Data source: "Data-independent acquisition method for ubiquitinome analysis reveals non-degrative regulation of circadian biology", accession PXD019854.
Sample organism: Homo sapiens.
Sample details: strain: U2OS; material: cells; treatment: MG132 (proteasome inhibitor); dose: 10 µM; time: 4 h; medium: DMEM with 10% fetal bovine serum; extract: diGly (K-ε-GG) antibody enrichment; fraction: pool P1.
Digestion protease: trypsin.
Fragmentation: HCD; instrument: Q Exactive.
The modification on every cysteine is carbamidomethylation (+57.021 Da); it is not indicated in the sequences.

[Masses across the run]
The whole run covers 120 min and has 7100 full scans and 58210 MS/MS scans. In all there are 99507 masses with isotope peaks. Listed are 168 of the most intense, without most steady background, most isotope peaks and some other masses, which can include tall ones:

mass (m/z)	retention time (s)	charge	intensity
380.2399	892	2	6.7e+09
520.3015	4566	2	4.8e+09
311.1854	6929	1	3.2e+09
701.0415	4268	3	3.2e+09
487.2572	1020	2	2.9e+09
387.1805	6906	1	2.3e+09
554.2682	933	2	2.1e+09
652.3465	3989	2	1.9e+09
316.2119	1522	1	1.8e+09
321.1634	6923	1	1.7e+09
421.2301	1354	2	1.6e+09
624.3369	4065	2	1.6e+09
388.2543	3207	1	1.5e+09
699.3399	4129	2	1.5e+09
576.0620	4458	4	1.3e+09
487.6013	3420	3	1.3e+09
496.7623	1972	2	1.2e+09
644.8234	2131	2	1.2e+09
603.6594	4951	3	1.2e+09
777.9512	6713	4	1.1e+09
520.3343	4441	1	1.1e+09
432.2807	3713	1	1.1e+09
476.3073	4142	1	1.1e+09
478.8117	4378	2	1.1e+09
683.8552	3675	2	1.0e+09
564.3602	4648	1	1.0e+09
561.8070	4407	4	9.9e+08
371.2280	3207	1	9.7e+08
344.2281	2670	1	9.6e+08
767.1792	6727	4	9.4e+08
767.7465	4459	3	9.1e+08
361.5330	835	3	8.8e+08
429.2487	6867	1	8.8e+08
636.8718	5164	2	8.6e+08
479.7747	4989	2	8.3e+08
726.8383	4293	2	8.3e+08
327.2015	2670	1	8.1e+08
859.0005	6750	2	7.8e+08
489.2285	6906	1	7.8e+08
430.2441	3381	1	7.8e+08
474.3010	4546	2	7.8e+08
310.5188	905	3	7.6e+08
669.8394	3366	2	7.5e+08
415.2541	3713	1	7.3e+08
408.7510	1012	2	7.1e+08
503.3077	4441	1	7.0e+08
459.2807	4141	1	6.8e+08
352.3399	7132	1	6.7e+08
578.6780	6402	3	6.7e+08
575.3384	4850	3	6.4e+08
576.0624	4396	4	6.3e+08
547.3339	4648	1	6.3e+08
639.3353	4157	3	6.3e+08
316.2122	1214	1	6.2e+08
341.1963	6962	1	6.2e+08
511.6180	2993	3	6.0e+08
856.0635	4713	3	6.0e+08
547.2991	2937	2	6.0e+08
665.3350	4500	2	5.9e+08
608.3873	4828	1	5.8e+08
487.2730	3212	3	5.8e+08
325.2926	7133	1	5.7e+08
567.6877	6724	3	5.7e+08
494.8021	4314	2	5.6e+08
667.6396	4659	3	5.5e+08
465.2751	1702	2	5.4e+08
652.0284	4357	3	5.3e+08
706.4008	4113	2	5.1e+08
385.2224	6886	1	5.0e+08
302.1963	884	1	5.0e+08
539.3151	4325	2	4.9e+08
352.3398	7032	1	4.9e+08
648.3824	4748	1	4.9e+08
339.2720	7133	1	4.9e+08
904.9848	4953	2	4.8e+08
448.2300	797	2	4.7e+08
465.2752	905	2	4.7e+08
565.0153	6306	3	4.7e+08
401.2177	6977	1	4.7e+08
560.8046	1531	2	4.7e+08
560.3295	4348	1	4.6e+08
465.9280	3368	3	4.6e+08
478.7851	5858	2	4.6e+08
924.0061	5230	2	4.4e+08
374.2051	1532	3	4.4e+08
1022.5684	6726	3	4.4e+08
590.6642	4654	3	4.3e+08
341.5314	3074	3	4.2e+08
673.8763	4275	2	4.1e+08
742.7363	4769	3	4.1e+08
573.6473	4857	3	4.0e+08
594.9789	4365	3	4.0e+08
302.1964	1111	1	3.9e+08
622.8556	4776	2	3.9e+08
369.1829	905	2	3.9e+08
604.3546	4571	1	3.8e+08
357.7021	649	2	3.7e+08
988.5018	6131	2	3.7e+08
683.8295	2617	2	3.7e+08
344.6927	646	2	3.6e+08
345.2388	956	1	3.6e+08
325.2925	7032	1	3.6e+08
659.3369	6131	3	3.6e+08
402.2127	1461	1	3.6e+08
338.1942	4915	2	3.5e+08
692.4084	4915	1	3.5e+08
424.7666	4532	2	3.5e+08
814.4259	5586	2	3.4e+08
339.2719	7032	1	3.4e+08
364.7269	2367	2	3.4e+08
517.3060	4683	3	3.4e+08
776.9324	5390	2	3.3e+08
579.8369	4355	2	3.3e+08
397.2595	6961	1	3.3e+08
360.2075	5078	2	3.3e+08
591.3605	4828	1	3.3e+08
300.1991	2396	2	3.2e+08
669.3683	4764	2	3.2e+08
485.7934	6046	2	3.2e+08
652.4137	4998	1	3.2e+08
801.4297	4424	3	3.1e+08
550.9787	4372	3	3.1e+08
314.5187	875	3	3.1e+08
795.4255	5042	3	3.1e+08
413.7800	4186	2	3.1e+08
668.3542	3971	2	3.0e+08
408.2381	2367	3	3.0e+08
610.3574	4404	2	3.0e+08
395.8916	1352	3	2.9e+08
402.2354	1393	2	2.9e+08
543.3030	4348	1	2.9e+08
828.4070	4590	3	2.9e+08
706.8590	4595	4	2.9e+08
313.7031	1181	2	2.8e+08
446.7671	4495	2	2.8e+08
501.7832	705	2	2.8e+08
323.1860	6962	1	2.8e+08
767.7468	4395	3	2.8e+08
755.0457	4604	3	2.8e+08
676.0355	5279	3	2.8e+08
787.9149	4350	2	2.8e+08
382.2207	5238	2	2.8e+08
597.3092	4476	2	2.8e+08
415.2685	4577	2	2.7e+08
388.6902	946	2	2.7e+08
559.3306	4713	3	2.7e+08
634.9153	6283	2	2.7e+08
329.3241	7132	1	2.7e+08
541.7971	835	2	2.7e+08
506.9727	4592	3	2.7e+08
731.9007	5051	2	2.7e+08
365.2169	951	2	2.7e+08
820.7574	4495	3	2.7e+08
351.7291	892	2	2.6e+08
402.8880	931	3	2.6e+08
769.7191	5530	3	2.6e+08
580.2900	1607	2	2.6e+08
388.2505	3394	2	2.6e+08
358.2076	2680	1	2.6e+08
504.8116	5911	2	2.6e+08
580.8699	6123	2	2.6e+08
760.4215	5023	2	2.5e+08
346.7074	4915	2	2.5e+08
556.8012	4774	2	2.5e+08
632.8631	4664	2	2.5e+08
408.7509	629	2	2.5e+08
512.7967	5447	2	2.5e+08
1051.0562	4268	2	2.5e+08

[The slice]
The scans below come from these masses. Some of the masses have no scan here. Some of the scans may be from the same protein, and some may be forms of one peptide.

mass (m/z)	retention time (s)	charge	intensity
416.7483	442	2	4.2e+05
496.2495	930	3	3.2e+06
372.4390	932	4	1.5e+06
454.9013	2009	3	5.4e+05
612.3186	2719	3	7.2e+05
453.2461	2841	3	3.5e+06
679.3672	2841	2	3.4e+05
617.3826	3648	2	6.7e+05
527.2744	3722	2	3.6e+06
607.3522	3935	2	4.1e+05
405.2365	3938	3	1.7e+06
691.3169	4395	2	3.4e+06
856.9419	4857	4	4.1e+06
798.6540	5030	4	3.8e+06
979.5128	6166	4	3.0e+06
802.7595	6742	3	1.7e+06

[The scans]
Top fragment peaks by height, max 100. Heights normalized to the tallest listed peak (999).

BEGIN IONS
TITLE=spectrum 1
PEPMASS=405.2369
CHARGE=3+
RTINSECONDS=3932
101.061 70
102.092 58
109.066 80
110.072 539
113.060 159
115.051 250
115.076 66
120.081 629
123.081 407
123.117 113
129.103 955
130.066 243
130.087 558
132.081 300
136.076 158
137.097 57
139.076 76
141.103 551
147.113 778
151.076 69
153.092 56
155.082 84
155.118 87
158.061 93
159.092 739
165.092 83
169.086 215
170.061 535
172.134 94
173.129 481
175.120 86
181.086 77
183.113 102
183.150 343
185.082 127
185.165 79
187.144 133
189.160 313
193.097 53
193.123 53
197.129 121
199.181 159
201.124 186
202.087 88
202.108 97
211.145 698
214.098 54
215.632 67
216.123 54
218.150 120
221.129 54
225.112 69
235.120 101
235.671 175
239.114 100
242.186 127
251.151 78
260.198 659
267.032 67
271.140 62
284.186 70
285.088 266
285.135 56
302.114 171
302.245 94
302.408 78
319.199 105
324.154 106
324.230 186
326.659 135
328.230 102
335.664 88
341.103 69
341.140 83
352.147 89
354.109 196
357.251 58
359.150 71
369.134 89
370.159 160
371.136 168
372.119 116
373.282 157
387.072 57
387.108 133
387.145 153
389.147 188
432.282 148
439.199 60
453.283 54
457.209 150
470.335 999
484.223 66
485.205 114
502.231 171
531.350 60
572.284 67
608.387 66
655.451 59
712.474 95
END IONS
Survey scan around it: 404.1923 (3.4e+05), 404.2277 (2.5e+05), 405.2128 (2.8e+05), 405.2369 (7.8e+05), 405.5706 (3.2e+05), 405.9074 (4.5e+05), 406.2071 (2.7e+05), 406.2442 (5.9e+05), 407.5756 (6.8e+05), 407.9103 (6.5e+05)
Possible sequences: {"WDSIK[+114.0429]PLLK": "secure"}
Protein: Triple functional domain protein (TRIO, O75962)
Assigned peaks:
- y1 +K, 147.11
- y2 +L, 260.20
- y3 +L, 373.28
- y3^2, 187.14
- y4 +P, 470.34
- y4^2, 235.67
- y5 +K[+114.0429], 712.47
- b2 +WD, 302.11
- b3 +S, 389.15
- b4 +I, 502.23
- y1-18, 129.10
- y1-17, 130.09
- y2-18, 242.19
- b3-18, 371.14
- b4-18, 484.22
- internal PLL, 324.23
- internal IK[+114.0429]P, 453.28
- imm(W), 159.09

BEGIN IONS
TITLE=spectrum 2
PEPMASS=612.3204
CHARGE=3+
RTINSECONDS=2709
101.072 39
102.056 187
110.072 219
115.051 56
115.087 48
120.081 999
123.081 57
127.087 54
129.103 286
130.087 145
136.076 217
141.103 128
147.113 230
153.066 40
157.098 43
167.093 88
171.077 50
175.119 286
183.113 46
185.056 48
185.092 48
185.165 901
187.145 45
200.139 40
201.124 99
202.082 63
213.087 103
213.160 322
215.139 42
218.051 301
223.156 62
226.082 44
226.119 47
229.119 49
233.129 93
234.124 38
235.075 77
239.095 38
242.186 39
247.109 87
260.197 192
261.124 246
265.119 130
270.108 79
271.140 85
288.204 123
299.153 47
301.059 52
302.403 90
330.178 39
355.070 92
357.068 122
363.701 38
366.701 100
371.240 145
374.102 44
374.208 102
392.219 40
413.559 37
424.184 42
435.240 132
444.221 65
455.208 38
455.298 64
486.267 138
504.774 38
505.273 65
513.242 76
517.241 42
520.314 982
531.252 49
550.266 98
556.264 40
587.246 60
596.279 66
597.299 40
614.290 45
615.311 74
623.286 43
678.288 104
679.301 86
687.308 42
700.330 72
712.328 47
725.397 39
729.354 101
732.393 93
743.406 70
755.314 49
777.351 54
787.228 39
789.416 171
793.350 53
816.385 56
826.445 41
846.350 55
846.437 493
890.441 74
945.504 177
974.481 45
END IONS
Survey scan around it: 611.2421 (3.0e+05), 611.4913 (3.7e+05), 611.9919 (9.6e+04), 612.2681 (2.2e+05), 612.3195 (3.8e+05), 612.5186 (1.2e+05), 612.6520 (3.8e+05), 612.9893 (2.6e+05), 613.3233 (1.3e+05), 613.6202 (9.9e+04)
Possible sequences: {"LVK[+114.0429]SNSM[+15.9949]VGGPDPYLK": "secure"}
Protein: Protein argonaute-4 (AGO4, Q9HCK5)
Assigned peaks:
- y1 +K, 147.11
- y2 +L, 260.20
- y4 +PY, 520.31
- y6 +PD, 732.39
- y6^2, 366.70
- y7 +G, 789.42
- y8 +G, 846.44
- y9 +V, 945.50
- b2 +LV, 213.16
- b3 +K[+114.0429], 455.30
- b6 +SNS, 743.41
- b7 +M[+15.9949], 890.44
- y1-18, 129.10
- y1-17, 130.09
- y2-18, 242.19
- b6-18, 725.40
- b7-64, 826.45
- a2, 185.17
- internal GPD, 270.11
- internal PYL, 374.21
- internal K[+114.0429]SN, 444.22
- internal K[+114.0429]SNS, 531.25
- imm(Y), 136.08

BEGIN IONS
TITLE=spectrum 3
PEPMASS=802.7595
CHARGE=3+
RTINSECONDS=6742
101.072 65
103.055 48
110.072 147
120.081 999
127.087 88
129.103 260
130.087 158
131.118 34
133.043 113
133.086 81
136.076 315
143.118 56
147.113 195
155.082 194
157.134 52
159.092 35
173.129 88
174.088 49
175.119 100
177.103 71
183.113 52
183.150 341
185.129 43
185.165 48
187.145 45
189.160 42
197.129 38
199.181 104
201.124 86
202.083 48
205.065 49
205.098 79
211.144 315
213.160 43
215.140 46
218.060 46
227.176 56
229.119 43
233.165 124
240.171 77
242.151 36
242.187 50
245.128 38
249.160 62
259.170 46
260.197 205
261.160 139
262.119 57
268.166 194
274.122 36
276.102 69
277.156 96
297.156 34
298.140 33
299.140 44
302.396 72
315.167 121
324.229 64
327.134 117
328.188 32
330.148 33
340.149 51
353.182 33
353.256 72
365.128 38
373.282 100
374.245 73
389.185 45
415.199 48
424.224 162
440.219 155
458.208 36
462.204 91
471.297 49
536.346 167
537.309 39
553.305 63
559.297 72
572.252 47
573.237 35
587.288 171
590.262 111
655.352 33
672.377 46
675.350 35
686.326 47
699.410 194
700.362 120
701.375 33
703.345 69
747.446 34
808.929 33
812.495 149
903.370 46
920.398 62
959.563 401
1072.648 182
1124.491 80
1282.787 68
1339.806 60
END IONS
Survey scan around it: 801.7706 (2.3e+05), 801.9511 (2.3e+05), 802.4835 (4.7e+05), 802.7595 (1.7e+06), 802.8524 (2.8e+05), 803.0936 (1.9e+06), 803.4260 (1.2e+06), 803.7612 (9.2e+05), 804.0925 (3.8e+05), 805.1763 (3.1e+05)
Possible sequences: {"NSLM[+15.9949]GALCGFGPLIFIYYIIK": "secure"}
Protein: NADH dehydrogenase [ubiquinone] 1 beta subcomplex subunit 4 (NDUFB4, O95168)
Assigned peaks:
- y1 +K, 147.11
- y2 +I, 260.20
- y3 +I, 373.28
- y3^2, 187.15
- y4 +Y, 536.35
- y5 +Y, 699.41
- y6 +I, 812.50
- y7 +F, 959.56
- y8 +I, 1072.65
- y10 +PL, 1282.79
- y11 +G, 1339.81
- b2 +NS, 202.08
- b3 +L, 315.17
- b4 +M[+15.9949], 462.20
- b6 +GA, 590.26
- b7 +L, 703.35
- b9 +CG, 920.40
- b11 +FG, 1124.49
- y1-18, 129.10
- y1-17, 130.09
- y2-18, 242.19
- b3-18, 297.16
- b3-17, 298.14
- b6-18, 572.25
- b6-17, 573.24
- b7-17, 686.33
- b9-17, 903.37
- a2, 174.09
- a7, 675.35
- internal GP-28, 127.09
- internal GP, 155.08
- internal AL-28, 157.13
- internal SL-28, 173.13
- internal GF-28, 177.10
- internal SL-18, 183.11
- internal PL-28, 183.15
- internal AL, 185.13
- internal LI-28, 199.18
- internal SL, 201.12
- internal M[+15.9949]G, 205.07
- internal GF, 205.10
- internal PL, 211.14
- internal CG, 218.06
- internal LI, 227.18
- internal IF-28, 233.17
- internal GAL, 242.15
- internal IY-28, 249.16
- internal IF, 261.16
- internal GFG, 262.12
- internal GPL, 268.17
- internal LC, 274.12
- internal M[+15.9949]GA, 276.10
- internal IY, 277.16
- internal YY-28, 299.14
- internal PLI, 324.23
- internal YY, 327.13
- internal CGF, 365.13
- internal LIF, 374.25
- internal LM[+15.9949]GA, 389.19
- internal FIY, 424.22
- internal IYY, 440.22
- internal PLIF, 471.30
- internal IFIY, 537.31
- internal IYYI, 553.31
- internal FIYY, 587.29
- internal PLIFIY, 747.45
- imm(F), 120.08
- imm(C(cam)), 133.04
- imm(Y), 136.08

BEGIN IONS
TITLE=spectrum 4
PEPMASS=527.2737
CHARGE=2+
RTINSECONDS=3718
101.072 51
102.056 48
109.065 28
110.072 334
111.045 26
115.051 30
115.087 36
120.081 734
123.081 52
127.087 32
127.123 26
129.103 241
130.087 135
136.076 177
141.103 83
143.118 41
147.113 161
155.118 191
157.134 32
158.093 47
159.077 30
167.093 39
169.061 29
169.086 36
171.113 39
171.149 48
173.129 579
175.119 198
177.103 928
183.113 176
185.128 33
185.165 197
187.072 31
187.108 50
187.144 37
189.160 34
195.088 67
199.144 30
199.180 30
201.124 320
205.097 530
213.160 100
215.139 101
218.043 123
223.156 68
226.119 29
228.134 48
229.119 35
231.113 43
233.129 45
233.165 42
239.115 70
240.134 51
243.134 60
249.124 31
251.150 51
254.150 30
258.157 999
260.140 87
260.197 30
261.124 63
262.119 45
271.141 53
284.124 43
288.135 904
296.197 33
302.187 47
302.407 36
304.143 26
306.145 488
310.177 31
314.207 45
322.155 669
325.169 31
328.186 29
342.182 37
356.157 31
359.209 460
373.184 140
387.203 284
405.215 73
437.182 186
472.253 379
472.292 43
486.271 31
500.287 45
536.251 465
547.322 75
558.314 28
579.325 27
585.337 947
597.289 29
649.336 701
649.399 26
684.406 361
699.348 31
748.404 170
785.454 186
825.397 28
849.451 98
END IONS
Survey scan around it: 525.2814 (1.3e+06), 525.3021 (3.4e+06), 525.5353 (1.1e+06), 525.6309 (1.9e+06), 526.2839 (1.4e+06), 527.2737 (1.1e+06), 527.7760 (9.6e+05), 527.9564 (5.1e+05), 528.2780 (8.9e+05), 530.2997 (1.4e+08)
Possible sequences: {"GFTVIVDM[+15.9949]R": "secure"}
Protein: Triple functional domain protein (TRIO, O75962)
Assigned peaks:
- y1 +R, 175.12
- y2 +M[+15.9949], 322.16
- y3 +D, 437.18
- y4 +V, 536.25
- y5 +I, 649.34
- y5^2, 325.17
- y6 +V, 748.40
- y7 +T, 849.45
- b2 +GF, 205.10
- b3 +T, 306.15
- b4 +V, 405.22
- y1-17, 158.09
- y2-64, 258.16
- y2-18, 304.14
- y3-64, 373.18
- y4-64, 472.25
- y5-64, 585.34
- y6-64, 684.41
- y7-64, 785.45
- b3-18, 288.14
- b4-18, 387.20
- b5-18, 500.29
- a2, 177.10
- internal TV-28, 173.13
- internal TV-18, 183.11
- internal VI-28, 185.17
- internal TV, 201.12
- internal VI, 213.16
- internal FT-18, 231.11
- internal FT, 249.12
- internal TVI-18, 296.20
- internal TVI, 314.21
- internal IVD, 328.19
- imm(F), 120.08

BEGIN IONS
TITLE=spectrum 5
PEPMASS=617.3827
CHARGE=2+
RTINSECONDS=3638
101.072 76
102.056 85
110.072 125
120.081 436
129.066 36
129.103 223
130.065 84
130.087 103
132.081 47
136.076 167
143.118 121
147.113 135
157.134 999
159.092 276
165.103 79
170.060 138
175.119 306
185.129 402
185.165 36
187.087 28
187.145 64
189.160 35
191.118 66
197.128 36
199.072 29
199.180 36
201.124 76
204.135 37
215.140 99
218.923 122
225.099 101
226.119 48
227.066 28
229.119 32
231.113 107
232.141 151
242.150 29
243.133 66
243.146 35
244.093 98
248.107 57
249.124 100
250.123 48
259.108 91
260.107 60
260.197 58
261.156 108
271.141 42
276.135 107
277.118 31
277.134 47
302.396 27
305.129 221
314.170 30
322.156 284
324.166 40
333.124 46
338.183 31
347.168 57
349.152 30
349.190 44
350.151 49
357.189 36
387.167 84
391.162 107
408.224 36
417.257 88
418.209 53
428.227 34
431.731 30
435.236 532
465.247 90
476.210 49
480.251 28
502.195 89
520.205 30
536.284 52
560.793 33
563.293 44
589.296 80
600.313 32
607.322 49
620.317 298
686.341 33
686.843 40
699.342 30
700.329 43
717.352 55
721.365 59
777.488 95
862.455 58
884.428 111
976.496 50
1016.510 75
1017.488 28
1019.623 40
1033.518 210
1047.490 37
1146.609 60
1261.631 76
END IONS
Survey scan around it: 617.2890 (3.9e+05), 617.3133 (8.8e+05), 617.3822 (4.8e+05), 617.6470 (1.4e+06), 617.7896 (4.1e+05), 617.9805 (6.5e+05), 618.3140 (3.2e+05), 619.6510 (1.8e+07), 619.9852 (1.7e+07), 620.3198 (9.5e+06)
Possible sequences: {"ITK[+114.0429]YQLLLK": "uncertain"}
Protein: Triple functional domain protein (TRIO, O75962) (or a close relative), if the peptide is right
Assigned peaks:
- y1 +K, 147.11
- y2 +L, 260.20
- y6, 777.49
- y7 +K[+114.0429], 1019.62
- b2 +IT, 215.14
- y1-18, 129.10
- y1-17, 130.09
- b2-18, 197.13
- a2, 187.15
- imm(Q), 101.07
- imm(Y), 136.08
Looks chimeric with: WYYNAAGFNK (2+, m/z 617.29): y2 261.16, b2 350.15, y3 408.22, y4 465.25, y5 536.28, y6 607.32, y7 721.37, y8 884.43, y9 1047.49

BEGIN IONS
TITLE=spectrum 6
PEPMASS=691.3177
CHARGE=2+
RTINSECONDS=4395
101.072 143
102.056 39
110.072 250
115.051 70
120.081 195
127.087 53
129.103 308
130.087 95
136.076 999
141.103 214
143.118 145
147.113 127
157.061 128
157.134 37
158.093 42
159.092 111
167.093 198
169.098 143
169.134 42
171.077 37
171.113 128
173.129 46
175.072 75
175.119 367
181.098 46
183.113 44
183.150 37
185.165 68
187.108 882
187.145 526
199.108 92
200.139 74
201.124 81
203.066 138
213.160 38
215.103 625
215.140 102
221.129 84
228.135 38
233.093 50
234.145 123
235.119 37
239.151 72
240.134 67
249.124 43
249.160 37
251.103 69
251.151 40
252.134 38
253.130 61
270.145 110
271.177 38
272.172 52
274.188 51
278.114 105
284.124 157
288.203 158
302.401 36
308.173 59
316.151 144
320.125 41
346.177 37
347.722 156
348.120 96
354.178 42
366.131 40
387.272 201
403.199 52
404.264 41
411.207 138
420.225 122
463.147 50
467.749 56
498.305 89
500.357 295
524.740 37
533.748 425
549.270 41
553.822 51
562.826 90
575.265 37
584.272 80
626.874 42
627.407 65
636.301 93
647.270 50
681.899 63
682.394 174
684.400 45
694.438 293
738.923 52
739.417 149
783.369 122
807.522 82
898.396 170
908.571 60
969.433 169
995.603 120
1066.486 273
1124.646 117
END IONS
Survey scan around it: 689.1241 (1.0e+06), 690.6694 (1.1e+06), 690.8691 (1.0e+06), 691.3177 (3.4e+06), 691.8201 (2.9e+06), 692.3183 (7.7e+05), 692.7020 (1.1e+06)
Possible sequences: no peptide assigned

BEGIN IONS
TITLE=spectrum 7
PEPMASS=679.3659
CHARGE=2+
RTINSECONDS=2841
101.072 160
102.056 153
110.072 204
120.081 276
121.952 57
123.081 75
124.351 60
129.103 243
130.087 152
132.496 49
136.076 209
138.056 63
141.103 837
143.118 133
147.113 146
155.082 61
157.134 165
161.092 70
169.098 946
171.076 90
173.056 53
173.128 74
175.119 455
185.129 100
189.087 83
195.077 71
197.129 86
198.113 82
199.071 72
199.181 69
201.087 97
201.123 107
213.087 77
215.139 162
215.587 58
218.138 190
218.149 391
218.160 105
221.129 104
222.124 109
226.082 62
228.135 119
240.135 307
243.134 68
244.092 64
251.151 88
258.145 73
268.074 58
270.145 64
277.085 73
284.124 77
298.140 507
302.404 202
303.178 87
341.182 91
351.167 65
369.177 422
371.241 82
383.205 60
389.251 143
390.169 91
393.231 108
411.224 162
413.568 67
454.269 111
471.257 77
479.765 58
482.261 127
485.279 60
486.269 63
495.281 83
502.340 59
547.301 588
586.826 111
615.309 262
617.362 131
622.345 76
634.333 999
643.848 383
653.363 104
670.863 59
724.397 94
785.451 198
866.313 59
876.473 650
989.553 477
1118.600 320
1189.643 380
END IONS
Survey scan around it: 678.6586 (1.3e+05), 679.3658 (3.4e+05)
Possible sequences: {"APAELK[+114.0429]SPFQR": "secure"}
Protein: Conserved oligomeric Golgi complex subunit 5 (COG5, Q9UP83)
Assigned peaks:
- y1 +R, 175.12
- y2 +Q, 303.18
- y4 +PF, 547.30
- y5 +S, 634.33
- y6 +K[+114.0429], 876.47
- y7 +L, 989.55
- y7^2, 495.28
- y8 +E, 1118.60
- y9 +A, 1189.64
- y10^2 +P, 643.85
- b2 +AP, 169.10
- b3 +A, 240.14
- b4 +E, 369.18
- b5 +L, 482.26
- b6 +K[+114.0429], 724.40
- b3-18, 222.12
- b4-18, 351.17
- a2, 141.10
- a4, 341.18
- a5, 454.27
- internal AE, 201.09
- internal EL-28, 215.14
- internal EL, 243.13
- internal PAE, 298.14
- internal PAEL, 411.22
- internal PAELK[+114.0429], 653.36
- imm(Q), 101.07
- imm(E), 102.06
- imm(F), 120.08

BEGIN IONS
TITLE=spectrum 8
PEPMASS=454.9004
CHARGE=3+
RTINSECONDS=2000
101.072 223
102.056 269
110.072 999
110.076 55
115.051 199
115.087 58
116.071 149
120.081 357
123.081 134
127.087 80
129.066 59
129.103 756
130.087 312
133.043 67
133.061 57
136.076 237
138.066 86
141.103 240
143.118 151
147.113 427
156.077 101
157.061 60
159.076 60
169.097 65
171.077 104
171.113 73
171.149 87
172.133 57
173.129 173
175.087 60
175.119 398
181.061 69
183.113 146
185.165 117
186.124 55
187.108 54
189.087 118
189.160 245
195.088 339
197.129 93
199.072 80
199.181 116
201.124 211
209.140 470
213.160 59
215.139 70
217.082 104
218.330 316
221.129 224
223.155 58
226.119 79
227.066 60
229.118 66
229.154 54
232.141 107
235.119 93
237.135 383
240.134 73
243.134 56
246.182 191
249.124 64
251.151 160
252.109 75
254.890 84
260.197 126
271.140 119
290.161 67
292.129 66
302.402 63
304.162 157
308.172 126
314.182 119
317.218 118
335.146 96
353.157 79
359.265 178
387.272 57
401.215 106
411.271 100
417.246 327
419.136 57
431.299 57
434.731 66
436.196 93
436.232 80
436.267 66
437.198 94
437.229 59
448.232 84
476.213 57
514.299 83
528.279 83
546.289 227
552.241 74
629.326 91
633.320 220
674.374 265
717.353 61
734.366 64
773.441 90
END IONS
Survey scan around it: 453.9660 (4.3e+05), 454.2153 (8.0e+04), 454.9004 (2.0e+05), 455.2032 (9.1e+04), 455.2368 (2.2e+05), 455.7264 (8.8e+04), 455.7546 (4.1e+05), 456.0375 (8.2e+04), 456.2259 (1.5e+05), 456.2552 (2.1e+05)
Possible sequences: {"K[+114.0429]ASLDTSELER": "probable"}
Protein: Triple functional domain protein (TRIO, O75962)
Assigned peaks:
- y1 +R, 175.12
- y2 +E, 304.16
- y3 +L, 417.25
- y4 +E, 546.29
- y5 +S, 633.32
- y6 +T, 734.37
- b2 +K[+114.0429]A, 314.18
- b3 +S, 401.22
- b4 +L, 514.30
- b5 +D, 629.33
- y4-18, 528.28
- imm(E), 102.06

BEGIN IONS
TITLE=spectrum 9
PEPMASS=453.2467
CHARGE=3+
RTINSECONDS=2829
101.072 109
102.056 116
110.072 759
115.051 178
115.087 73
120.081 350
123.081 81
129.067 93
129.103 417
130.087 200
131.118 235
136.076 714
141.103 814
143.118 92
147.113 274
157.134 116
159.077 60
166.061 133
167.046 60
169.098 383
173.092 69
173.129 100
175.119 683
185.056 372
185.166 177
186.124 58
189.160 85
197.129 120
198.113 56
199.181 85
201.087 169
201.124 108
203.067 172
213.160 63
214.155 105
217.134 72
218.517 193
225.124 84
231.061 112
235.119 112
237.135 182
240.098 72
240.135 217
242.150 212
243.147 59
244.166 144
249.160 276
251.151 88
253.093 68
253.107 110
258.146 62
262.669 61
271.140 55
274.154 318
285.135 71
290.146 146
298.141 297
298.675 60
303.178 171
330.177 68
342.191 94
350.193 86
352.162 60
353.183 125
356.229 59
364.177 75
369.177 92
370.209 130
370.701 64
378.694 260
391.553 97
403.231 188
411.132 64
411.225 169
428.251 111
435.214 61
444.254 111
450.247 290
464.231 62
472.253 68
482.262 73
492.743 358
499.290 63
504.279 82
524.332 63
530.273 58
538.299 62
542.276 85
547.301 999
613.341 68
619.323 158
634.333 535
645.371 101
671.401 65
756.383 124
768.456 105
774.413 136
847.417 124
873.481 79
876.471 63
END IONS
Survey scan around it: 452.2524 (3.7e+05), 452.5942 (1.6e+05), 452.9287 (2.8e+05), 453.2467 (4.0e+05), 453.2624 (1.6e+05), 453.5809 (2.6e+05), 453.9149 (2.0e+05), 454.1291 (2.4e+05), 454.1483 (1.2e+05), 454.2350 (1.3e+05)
The same neutral mass as scan 7, at another charge and at about the same time. Shared peaks include that scan's b3, b4, b5, y1, y2, y4, y5 and y6.
Possible sequences: {"APAELK[+114.0429]SPFQR": "secure"}
Protein: Conserved oligomeric Golgi complex subunit 5 (COG5, Q9UP83)
Assigned peaks:
- y1 +R, 175.12
- y2 +Q, 303.18
- y3 +F, 450.25
- y4 +P, 547.30
- y4^2, 274.15
- y5 +S, 634.33
- y6 +K[+114.0429], 876.47
- b2 +AP, 169.10
- b3 +A, 240.14
- b4 +E, 369.18
- b5 +L, 482.26
- y4-17, 530.27
- a2, 141.10
- internal PAE, 298.14
- internal PAEL, 411.23
- imm(Q), 101.07
- imm(E), 102.06
- imm(F), 120.08

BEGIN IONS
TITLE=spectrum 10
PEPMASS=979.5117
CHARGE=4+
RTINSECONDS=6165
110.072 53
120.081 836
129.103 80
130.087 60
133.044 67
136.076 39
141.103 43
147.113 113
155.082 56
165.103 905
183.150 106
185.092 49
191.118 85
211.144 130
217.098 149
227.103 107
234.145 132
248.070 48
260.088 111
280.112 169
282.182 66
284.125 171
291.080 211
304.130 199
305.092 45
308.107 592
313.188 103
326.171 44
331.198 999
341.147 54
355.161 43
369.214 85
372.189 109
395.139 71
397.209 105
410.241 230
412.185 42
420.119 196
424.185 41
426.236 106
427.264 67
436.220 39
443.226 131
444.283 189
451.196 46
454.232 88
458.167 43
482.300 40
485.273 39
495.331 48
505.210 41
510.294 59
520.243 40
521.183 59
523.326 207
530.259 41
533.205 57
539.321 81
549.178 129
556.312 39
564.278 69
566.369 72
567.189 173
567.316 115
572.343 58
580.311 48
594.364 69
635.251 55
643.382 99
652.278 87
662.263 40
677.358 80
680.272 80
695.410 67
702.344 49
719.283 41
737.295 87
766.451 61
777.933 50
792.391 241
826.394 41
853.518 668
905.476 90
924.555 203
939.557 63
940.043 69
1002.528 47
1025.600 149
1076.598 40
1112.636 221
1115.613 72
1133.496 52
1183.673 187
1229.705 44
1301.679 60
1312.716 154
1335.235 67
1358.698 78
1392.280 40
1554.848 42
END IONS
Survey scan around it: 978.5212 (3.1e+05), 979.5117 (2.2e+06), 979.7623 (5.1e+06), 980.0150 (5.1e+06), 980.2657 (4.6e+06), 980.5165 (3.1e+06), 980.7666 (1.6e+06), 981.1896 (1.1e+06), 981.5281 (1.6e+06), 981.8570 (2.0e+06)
Possible sequences: {"FCSGDLGPEGILPDTHLLDPLLK[+114.0429]EASTAPLAQIPSK": "secure"}
Protein: Long-chain fatty acid transport protein 1 (SLC27A1, Q6PCB7)
Assigned peaks:
- y1 +K, 147.11
- y2 +S, 234.15
- y3 +P, 331.20
- y4 +I, 444.28
- y5 +Q, 572.34
- y6 +A, 643.38
- y8 +PL, 853.52
- y8^2, 427.26
- y9 +A, 924.56
- y10 +T, 1025.60
- y11 +S, 1112.64
- y12 +A, 1183.67
- y13 +E, 1312.72
- y14 +K[+114.0429], 1554.85
- y14^2, 777.93
- y24^2, 1335.24
- b2 +FC, 308.11
- b3 +S, 395.14
- b5 +GD, 567.19
- b6 +L, 680.27
- b7 +G, 737.30
- b11, 1133.50
- y1-18, 129.10
- y1-17, 130.09
- y3-18, 313.19
- b5-18, 549.18
- b6-18, 662.26
- b7-18, 719.28
- a2, 280.11
- a6, 652.28
- internal GP, 155.08
- internal LP-28, 183.15
- internal PS, 185.09
- internal LP, 211.14
- internal PE, 227.10
- internal CS, 248.07
- internal SGD, 260.09
- internal APL, 282.18
- internal GPE, 284.13
- internal CSG, 305.09
- internal LPD, 326.17
- internal GPEG, 341.15
- internal K[+114.0429]E, 372.19
- internal LGPE, 397.21
- internal PLAQ, 410.24
- internal CSGD, 420.12
- internal QIPS, 426.24
- internal K[+114.0429]EA, 443.23
- internal PDTH, 451.20
- internal LK[+114.0429]E, 485.27
- internal PEGIL, 510.29
- internal PLAQI, 523.33
- internal K[+114.0429]EAS, 530.26
- internal LK[+114.0429]EA, 556.31
- internal PDTHL, 564.28
- internal PLLK[+114.0429], 566.37
- internal PLLK[+114.0429]E, 695.41
- internal PLLK[+114.0429]EA, 766.45
- imm(H), 110.07
- imm(F), 120.08
- imm(C(cam)), 133.04

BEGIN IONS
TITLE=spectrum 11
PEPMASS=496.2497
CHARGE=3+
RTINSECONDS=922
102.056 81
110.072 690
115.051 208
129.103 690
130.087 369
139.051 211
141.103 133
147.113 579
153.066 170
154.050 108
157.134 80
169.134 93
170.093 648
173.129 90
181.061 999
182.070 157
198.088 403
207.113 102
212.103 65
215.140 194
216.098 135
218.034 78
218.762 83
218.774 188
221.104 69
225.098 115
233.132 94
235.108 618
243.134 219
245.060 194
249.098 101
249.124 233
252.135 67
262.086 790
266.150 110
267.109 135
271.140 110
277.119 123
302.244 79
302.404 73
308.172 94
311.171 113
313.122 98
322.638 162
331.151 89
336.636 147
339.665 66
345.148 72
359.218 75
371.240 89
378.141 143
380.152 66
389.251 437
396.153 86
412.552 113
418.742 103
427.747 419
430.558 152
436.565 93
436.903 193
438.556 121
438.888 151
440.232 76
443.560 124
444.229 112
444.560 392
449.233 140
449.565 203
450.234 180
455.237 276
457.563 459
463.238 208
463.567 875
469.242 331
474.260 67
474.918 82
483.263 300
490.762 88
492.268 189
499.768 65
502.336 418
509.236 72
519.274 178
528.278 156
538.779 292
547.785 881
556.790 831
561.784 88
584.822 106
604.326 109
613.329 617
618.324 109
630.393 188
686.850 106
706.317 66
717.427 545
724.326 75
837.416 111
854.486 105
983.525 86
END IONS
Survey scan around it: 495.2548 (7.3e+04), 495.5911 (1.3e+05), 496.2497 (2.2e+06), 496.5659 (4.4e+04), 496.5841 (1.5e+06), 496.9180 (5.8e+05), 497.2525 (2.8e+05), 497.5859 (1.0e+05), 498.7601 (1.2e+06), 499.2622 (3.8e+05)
Possible sequences: {"NM[+15.9949]IEEHSQLK[+114.0429]K": "secure"}
Protein: Triple functional domain protein (TRIO, O75962)
Assigned peaks:
- y1 +K, 147.11
- y2 +K[+114.0429], 389.25
- y3 +L, 502.34
- y4 +Q, 630.39
- y5 +S, 717.43
- y5^2, 359.22
- y6 +H, 854.49
- y6^2, 427.75
- y7 +E, 983.53
- y7^2, 492.27
- y8^2 +E, 556.79
- y9^2 +I, 613.33
- y10^2 +M[+15.9949], 686.85
- b2 +NM[+15.9949], 262.09
- y1-18, 129.10
- y1-17, 130.09
- y2-18, 371.24
- y6-18^2, 418.74
- y7-18^2, 483.26
- y8-18^2, 547.79
- y9-18^2, 604.33
- b2-64, 198.09
- b2-17, 245.06
- b3-64, 311.17
- b6-64, 706.32
- p-64^3, 474.92
- internal EEH-18, 378.14
- internal EEH, 396.15
- internal IEEH, 509.24
- imm(E), 102.06
- imm(H), 110.07

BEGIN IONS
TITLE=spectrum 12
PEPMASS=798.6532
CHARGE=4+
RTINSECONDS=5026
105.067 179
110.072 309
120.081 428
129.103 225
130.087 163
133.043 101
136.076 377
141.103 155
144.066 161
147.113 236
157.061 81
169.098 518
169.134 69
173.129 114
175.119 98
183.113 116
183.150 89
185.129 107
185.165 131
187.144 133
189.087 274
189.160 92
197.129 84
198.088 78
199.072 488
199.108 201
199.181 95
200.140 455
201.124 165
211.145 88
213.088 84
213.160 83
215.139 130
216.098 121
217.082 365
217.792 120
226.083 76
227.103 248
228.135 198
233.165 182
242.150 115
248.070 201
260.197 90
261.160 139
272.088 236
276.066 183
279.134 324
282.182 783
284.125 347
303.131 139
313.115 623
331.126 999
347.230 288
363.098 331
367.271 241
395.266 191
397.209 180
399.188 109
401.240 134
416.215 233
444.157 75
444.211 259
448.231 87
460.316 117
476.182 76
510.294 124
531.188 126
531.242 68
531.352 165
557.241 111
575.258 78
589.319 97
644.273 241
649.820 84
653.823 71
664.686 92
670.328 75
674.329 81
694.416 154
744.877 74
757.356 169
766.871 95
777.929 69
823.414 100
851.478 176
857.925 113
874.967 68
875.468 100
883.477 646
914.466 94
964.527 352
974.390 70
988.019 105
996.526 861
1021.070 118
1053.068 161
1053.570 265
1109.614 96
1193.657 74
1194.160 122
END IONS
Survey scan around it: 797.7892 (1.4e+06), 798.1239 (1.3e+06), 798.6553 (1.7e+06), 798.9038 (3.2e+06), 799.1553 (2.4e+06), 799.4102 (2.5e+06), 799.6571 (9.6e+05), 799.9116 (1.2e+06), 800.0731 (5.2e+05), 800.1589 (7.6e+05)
Possible sequences: {"DTNISCDPALLPEPNHVM[+15.9949]LNHLYALSIK": "secure"}
Protein: 5'-AMP-activated protein kinase subunit beta-2 (PRKAB2, O43741)
Assigned peaks:
- y1 +K, 147.11
- y2 +I, 260.20
- y3 +S, 347.23
- y4 +L, 460.32
- y5 +A, 531.35
- y6 +Y, 694.42
- y13^2, 777.93
- y15^2 +PN, 883.48
- y15^3, 589.32
- y17^2 +PE, 996.53
- y17^3, 664.69
- y18^2 +L, 1053.07
- y19^2 +L, 1109.61
- y21^2 +PA, 1193.66
- b2 +DT, 217.08
- b3 +N, 331.13
- b4 +I, 444.21
- b5 +S, 531.24
- b9, 974.39
- y1-18, 129.10
- y1-17, 130.09
- y15-64^2, 851.48
- y15-17^2, 874.97
- y17-64^2, 964.53
- y17-17^2, 988.02
- y18-64^2, 1021.07
- b2-18, 199.07
- b3-18, 313.12
- a2, 189.09
- a3, 303.13
- a4, 416.22
- internal PAL, 282.18
- internal DPA, 284.13
- internal SCD, 363.10
- internal PALL, 395.27
- internal DPAL, 397.21
- internal CDPA, 444.16
- internal PNHV, 448.23
- internal ISCD, 476.18
- internal PEPNH, 575.26
- internal PEPNHV, 674.33
- imm(H), 110.07
- imm(C(cam)), 133.04
- imm(Y), 136.08
- y15-17^2 iso1, 875.47
- y18^2 iso1, 1053.57
- y21^2 iso1, 1194.16

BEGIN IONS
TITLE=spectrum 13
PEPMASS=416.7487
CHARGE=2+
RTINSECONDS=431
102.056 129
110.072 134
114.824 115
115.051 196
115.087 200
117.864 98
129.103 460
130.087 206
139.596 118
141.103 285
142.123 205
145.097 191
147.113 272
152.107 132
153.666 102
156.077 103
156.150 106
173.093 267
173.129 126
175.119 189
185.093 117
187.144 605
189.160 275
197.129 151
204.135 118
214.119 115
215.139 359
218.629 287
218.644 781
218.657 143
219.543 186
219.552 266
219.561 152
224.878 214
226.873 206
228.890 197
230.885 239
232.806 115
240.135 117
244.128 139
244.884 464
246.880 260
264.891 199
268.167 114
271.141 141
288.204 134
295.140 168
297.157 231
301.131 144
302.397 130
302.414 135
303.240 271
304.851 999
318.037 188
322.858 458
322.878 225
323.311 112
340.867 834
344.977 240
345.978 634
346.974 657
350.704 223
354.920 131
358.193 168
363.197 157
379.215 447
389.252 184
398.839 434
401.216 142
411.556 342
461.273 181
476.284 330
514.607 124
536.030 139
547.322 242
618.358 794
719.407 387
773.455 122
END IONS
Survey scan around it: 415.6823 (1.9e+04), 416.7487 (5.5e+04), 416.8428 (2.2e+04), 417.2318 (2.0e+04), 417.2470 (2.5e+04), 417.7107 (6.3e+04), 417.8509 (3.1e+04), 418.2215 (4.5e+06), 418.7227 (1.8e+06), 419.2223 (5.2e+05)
Possible sequences: {"ITAASK[+114.0429]K": "secure"}
Protein: Large ribosomal subunit protein eL14 (RPL14, P50914)
Assigned peaks:
- y1 +K, 147.11
- y2 +K[+114.0429], 389.25
- y3 +S, 476.28
- y4 +A, 547.32
- y5 +A, 618.36
- y6 +T, 719.41
- b2 +IT, 215.14
- y1-18, 129.10
- y1-17, 130.09
- b2-18, 197.13
- b3-18, 268.17
- a2, 187.14

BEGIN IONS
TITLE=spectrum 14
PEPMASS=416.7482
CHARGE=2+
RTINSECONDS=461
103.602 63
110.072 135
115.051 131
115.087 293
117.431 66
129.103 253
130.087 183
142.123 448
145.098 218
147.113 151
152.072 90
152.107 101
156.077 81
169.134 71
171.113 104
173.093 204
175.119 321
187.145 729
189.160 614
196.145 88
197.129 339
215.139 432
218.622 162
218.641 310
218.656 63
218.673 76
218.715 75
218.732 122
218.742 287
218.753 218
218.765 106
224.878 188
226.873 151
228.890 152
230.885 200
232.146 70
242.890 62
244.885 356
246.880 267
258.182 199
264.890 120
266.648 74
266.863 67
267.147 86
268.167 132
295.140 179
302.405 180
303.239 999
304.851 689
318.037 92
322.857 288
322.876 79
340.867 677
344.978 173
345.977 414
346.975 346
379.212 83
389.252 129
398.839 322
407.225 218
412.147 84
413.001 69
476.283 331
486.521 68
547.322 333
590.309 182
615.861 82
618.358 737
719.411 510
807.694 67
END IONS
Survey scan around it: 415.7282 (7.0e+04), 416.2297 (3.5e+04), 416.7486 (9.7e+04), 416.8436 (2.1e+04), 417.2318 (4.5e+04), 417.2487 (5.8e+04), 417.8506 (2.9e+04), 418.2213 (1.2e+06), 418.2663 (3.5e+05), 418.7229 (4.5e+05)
Same precursor as scan 13. Recurring here: scan 13's b2, y1, y2, y3, y4, y5 and y6.
Possible sequences: {"ITAASK[+114.0429]K": "secure"}
Protein: Large ribosomal subunit protein eL14 (RPL14, P50914)
Assigned peaks:
- y1 +K, 147.11
- y2 +K[+114.0429], 389.25
- y3 +S, 476.28
- y4 +A, 547.32
- y5 +A, 618.36
- y6 +T, 719.41
- b2 +IT, 215.14
- y1-18, 129.10
- y1-17, 130.09
- b2-18, 197.13
- b3-18, 268.17
- a2, 187.15
- a3, 258.18

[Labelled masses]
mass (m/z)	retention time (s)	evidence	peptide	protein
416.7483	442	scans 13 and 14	ITAASK[+114.0429]K	RPL14
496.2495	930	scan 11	NM[+15.9949]IEEHSQLK[+114.0429]K	TRIO
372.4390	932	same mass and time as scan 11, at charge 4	NM[+15.9949]IEEHSQLK[+114.0429]K	TRIO
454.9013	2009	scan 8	K[+114.0429]ASLDTSELER	TRIO
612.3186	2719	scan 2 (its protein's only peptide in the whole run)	LVK[+114.0429]SNSM[+15.9949]VGGPDPYLK	AGO4 (rests on one peptide)
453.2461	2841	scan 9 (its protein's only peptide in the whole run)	APAELK[+114.0429]SPFQR	COG5 (rests on one peptide)
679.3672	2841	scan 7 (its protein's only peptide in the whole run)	APAELK[+114.0429]SPFQR	COG5 (rests on one peptide)
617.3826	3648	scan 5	ITK[+114.0429]YQLLLK (only a guess)	TRIO (or a close relative), if the peptide is right
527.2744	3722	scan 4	GFTVIVDM[+15.9949]R	TRIO
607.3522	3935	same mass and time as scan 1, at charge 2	WDSIK[+114.0429]PLLK	TRIO
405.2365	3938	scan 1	WDSIK[+114.0429]PLLK	TRIO
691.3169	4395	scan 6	unassigned	-
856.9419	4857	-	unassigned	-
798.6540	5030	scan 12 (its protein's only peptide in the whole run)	DTNISCDPALLPEPNHVM[+15.9949]LNHLYALSIK	PRKAB2 (rests on one peptide)
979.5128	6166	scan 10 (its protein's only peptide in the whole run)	FCSGDLGPEGILPDTHLLDPLLK[+114.0429]EASTAPLAQIPSK	SLC27A1 (rests on one peptide)
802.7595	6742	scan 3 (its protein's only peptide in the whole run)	NSLM[+15.9949]GALCGFGPLIFIYYIIK	NDUFB4 (rests on one peptide)

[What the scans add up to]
- Scans 1, 4, 8 and 11: 4 peptides of Triple functional domain protein (TRIO, O75962). These scans cover residues 123-131, 135-143, 255-265 and 2120-2130 of its 3097 residues. Scan 5 may belong here too.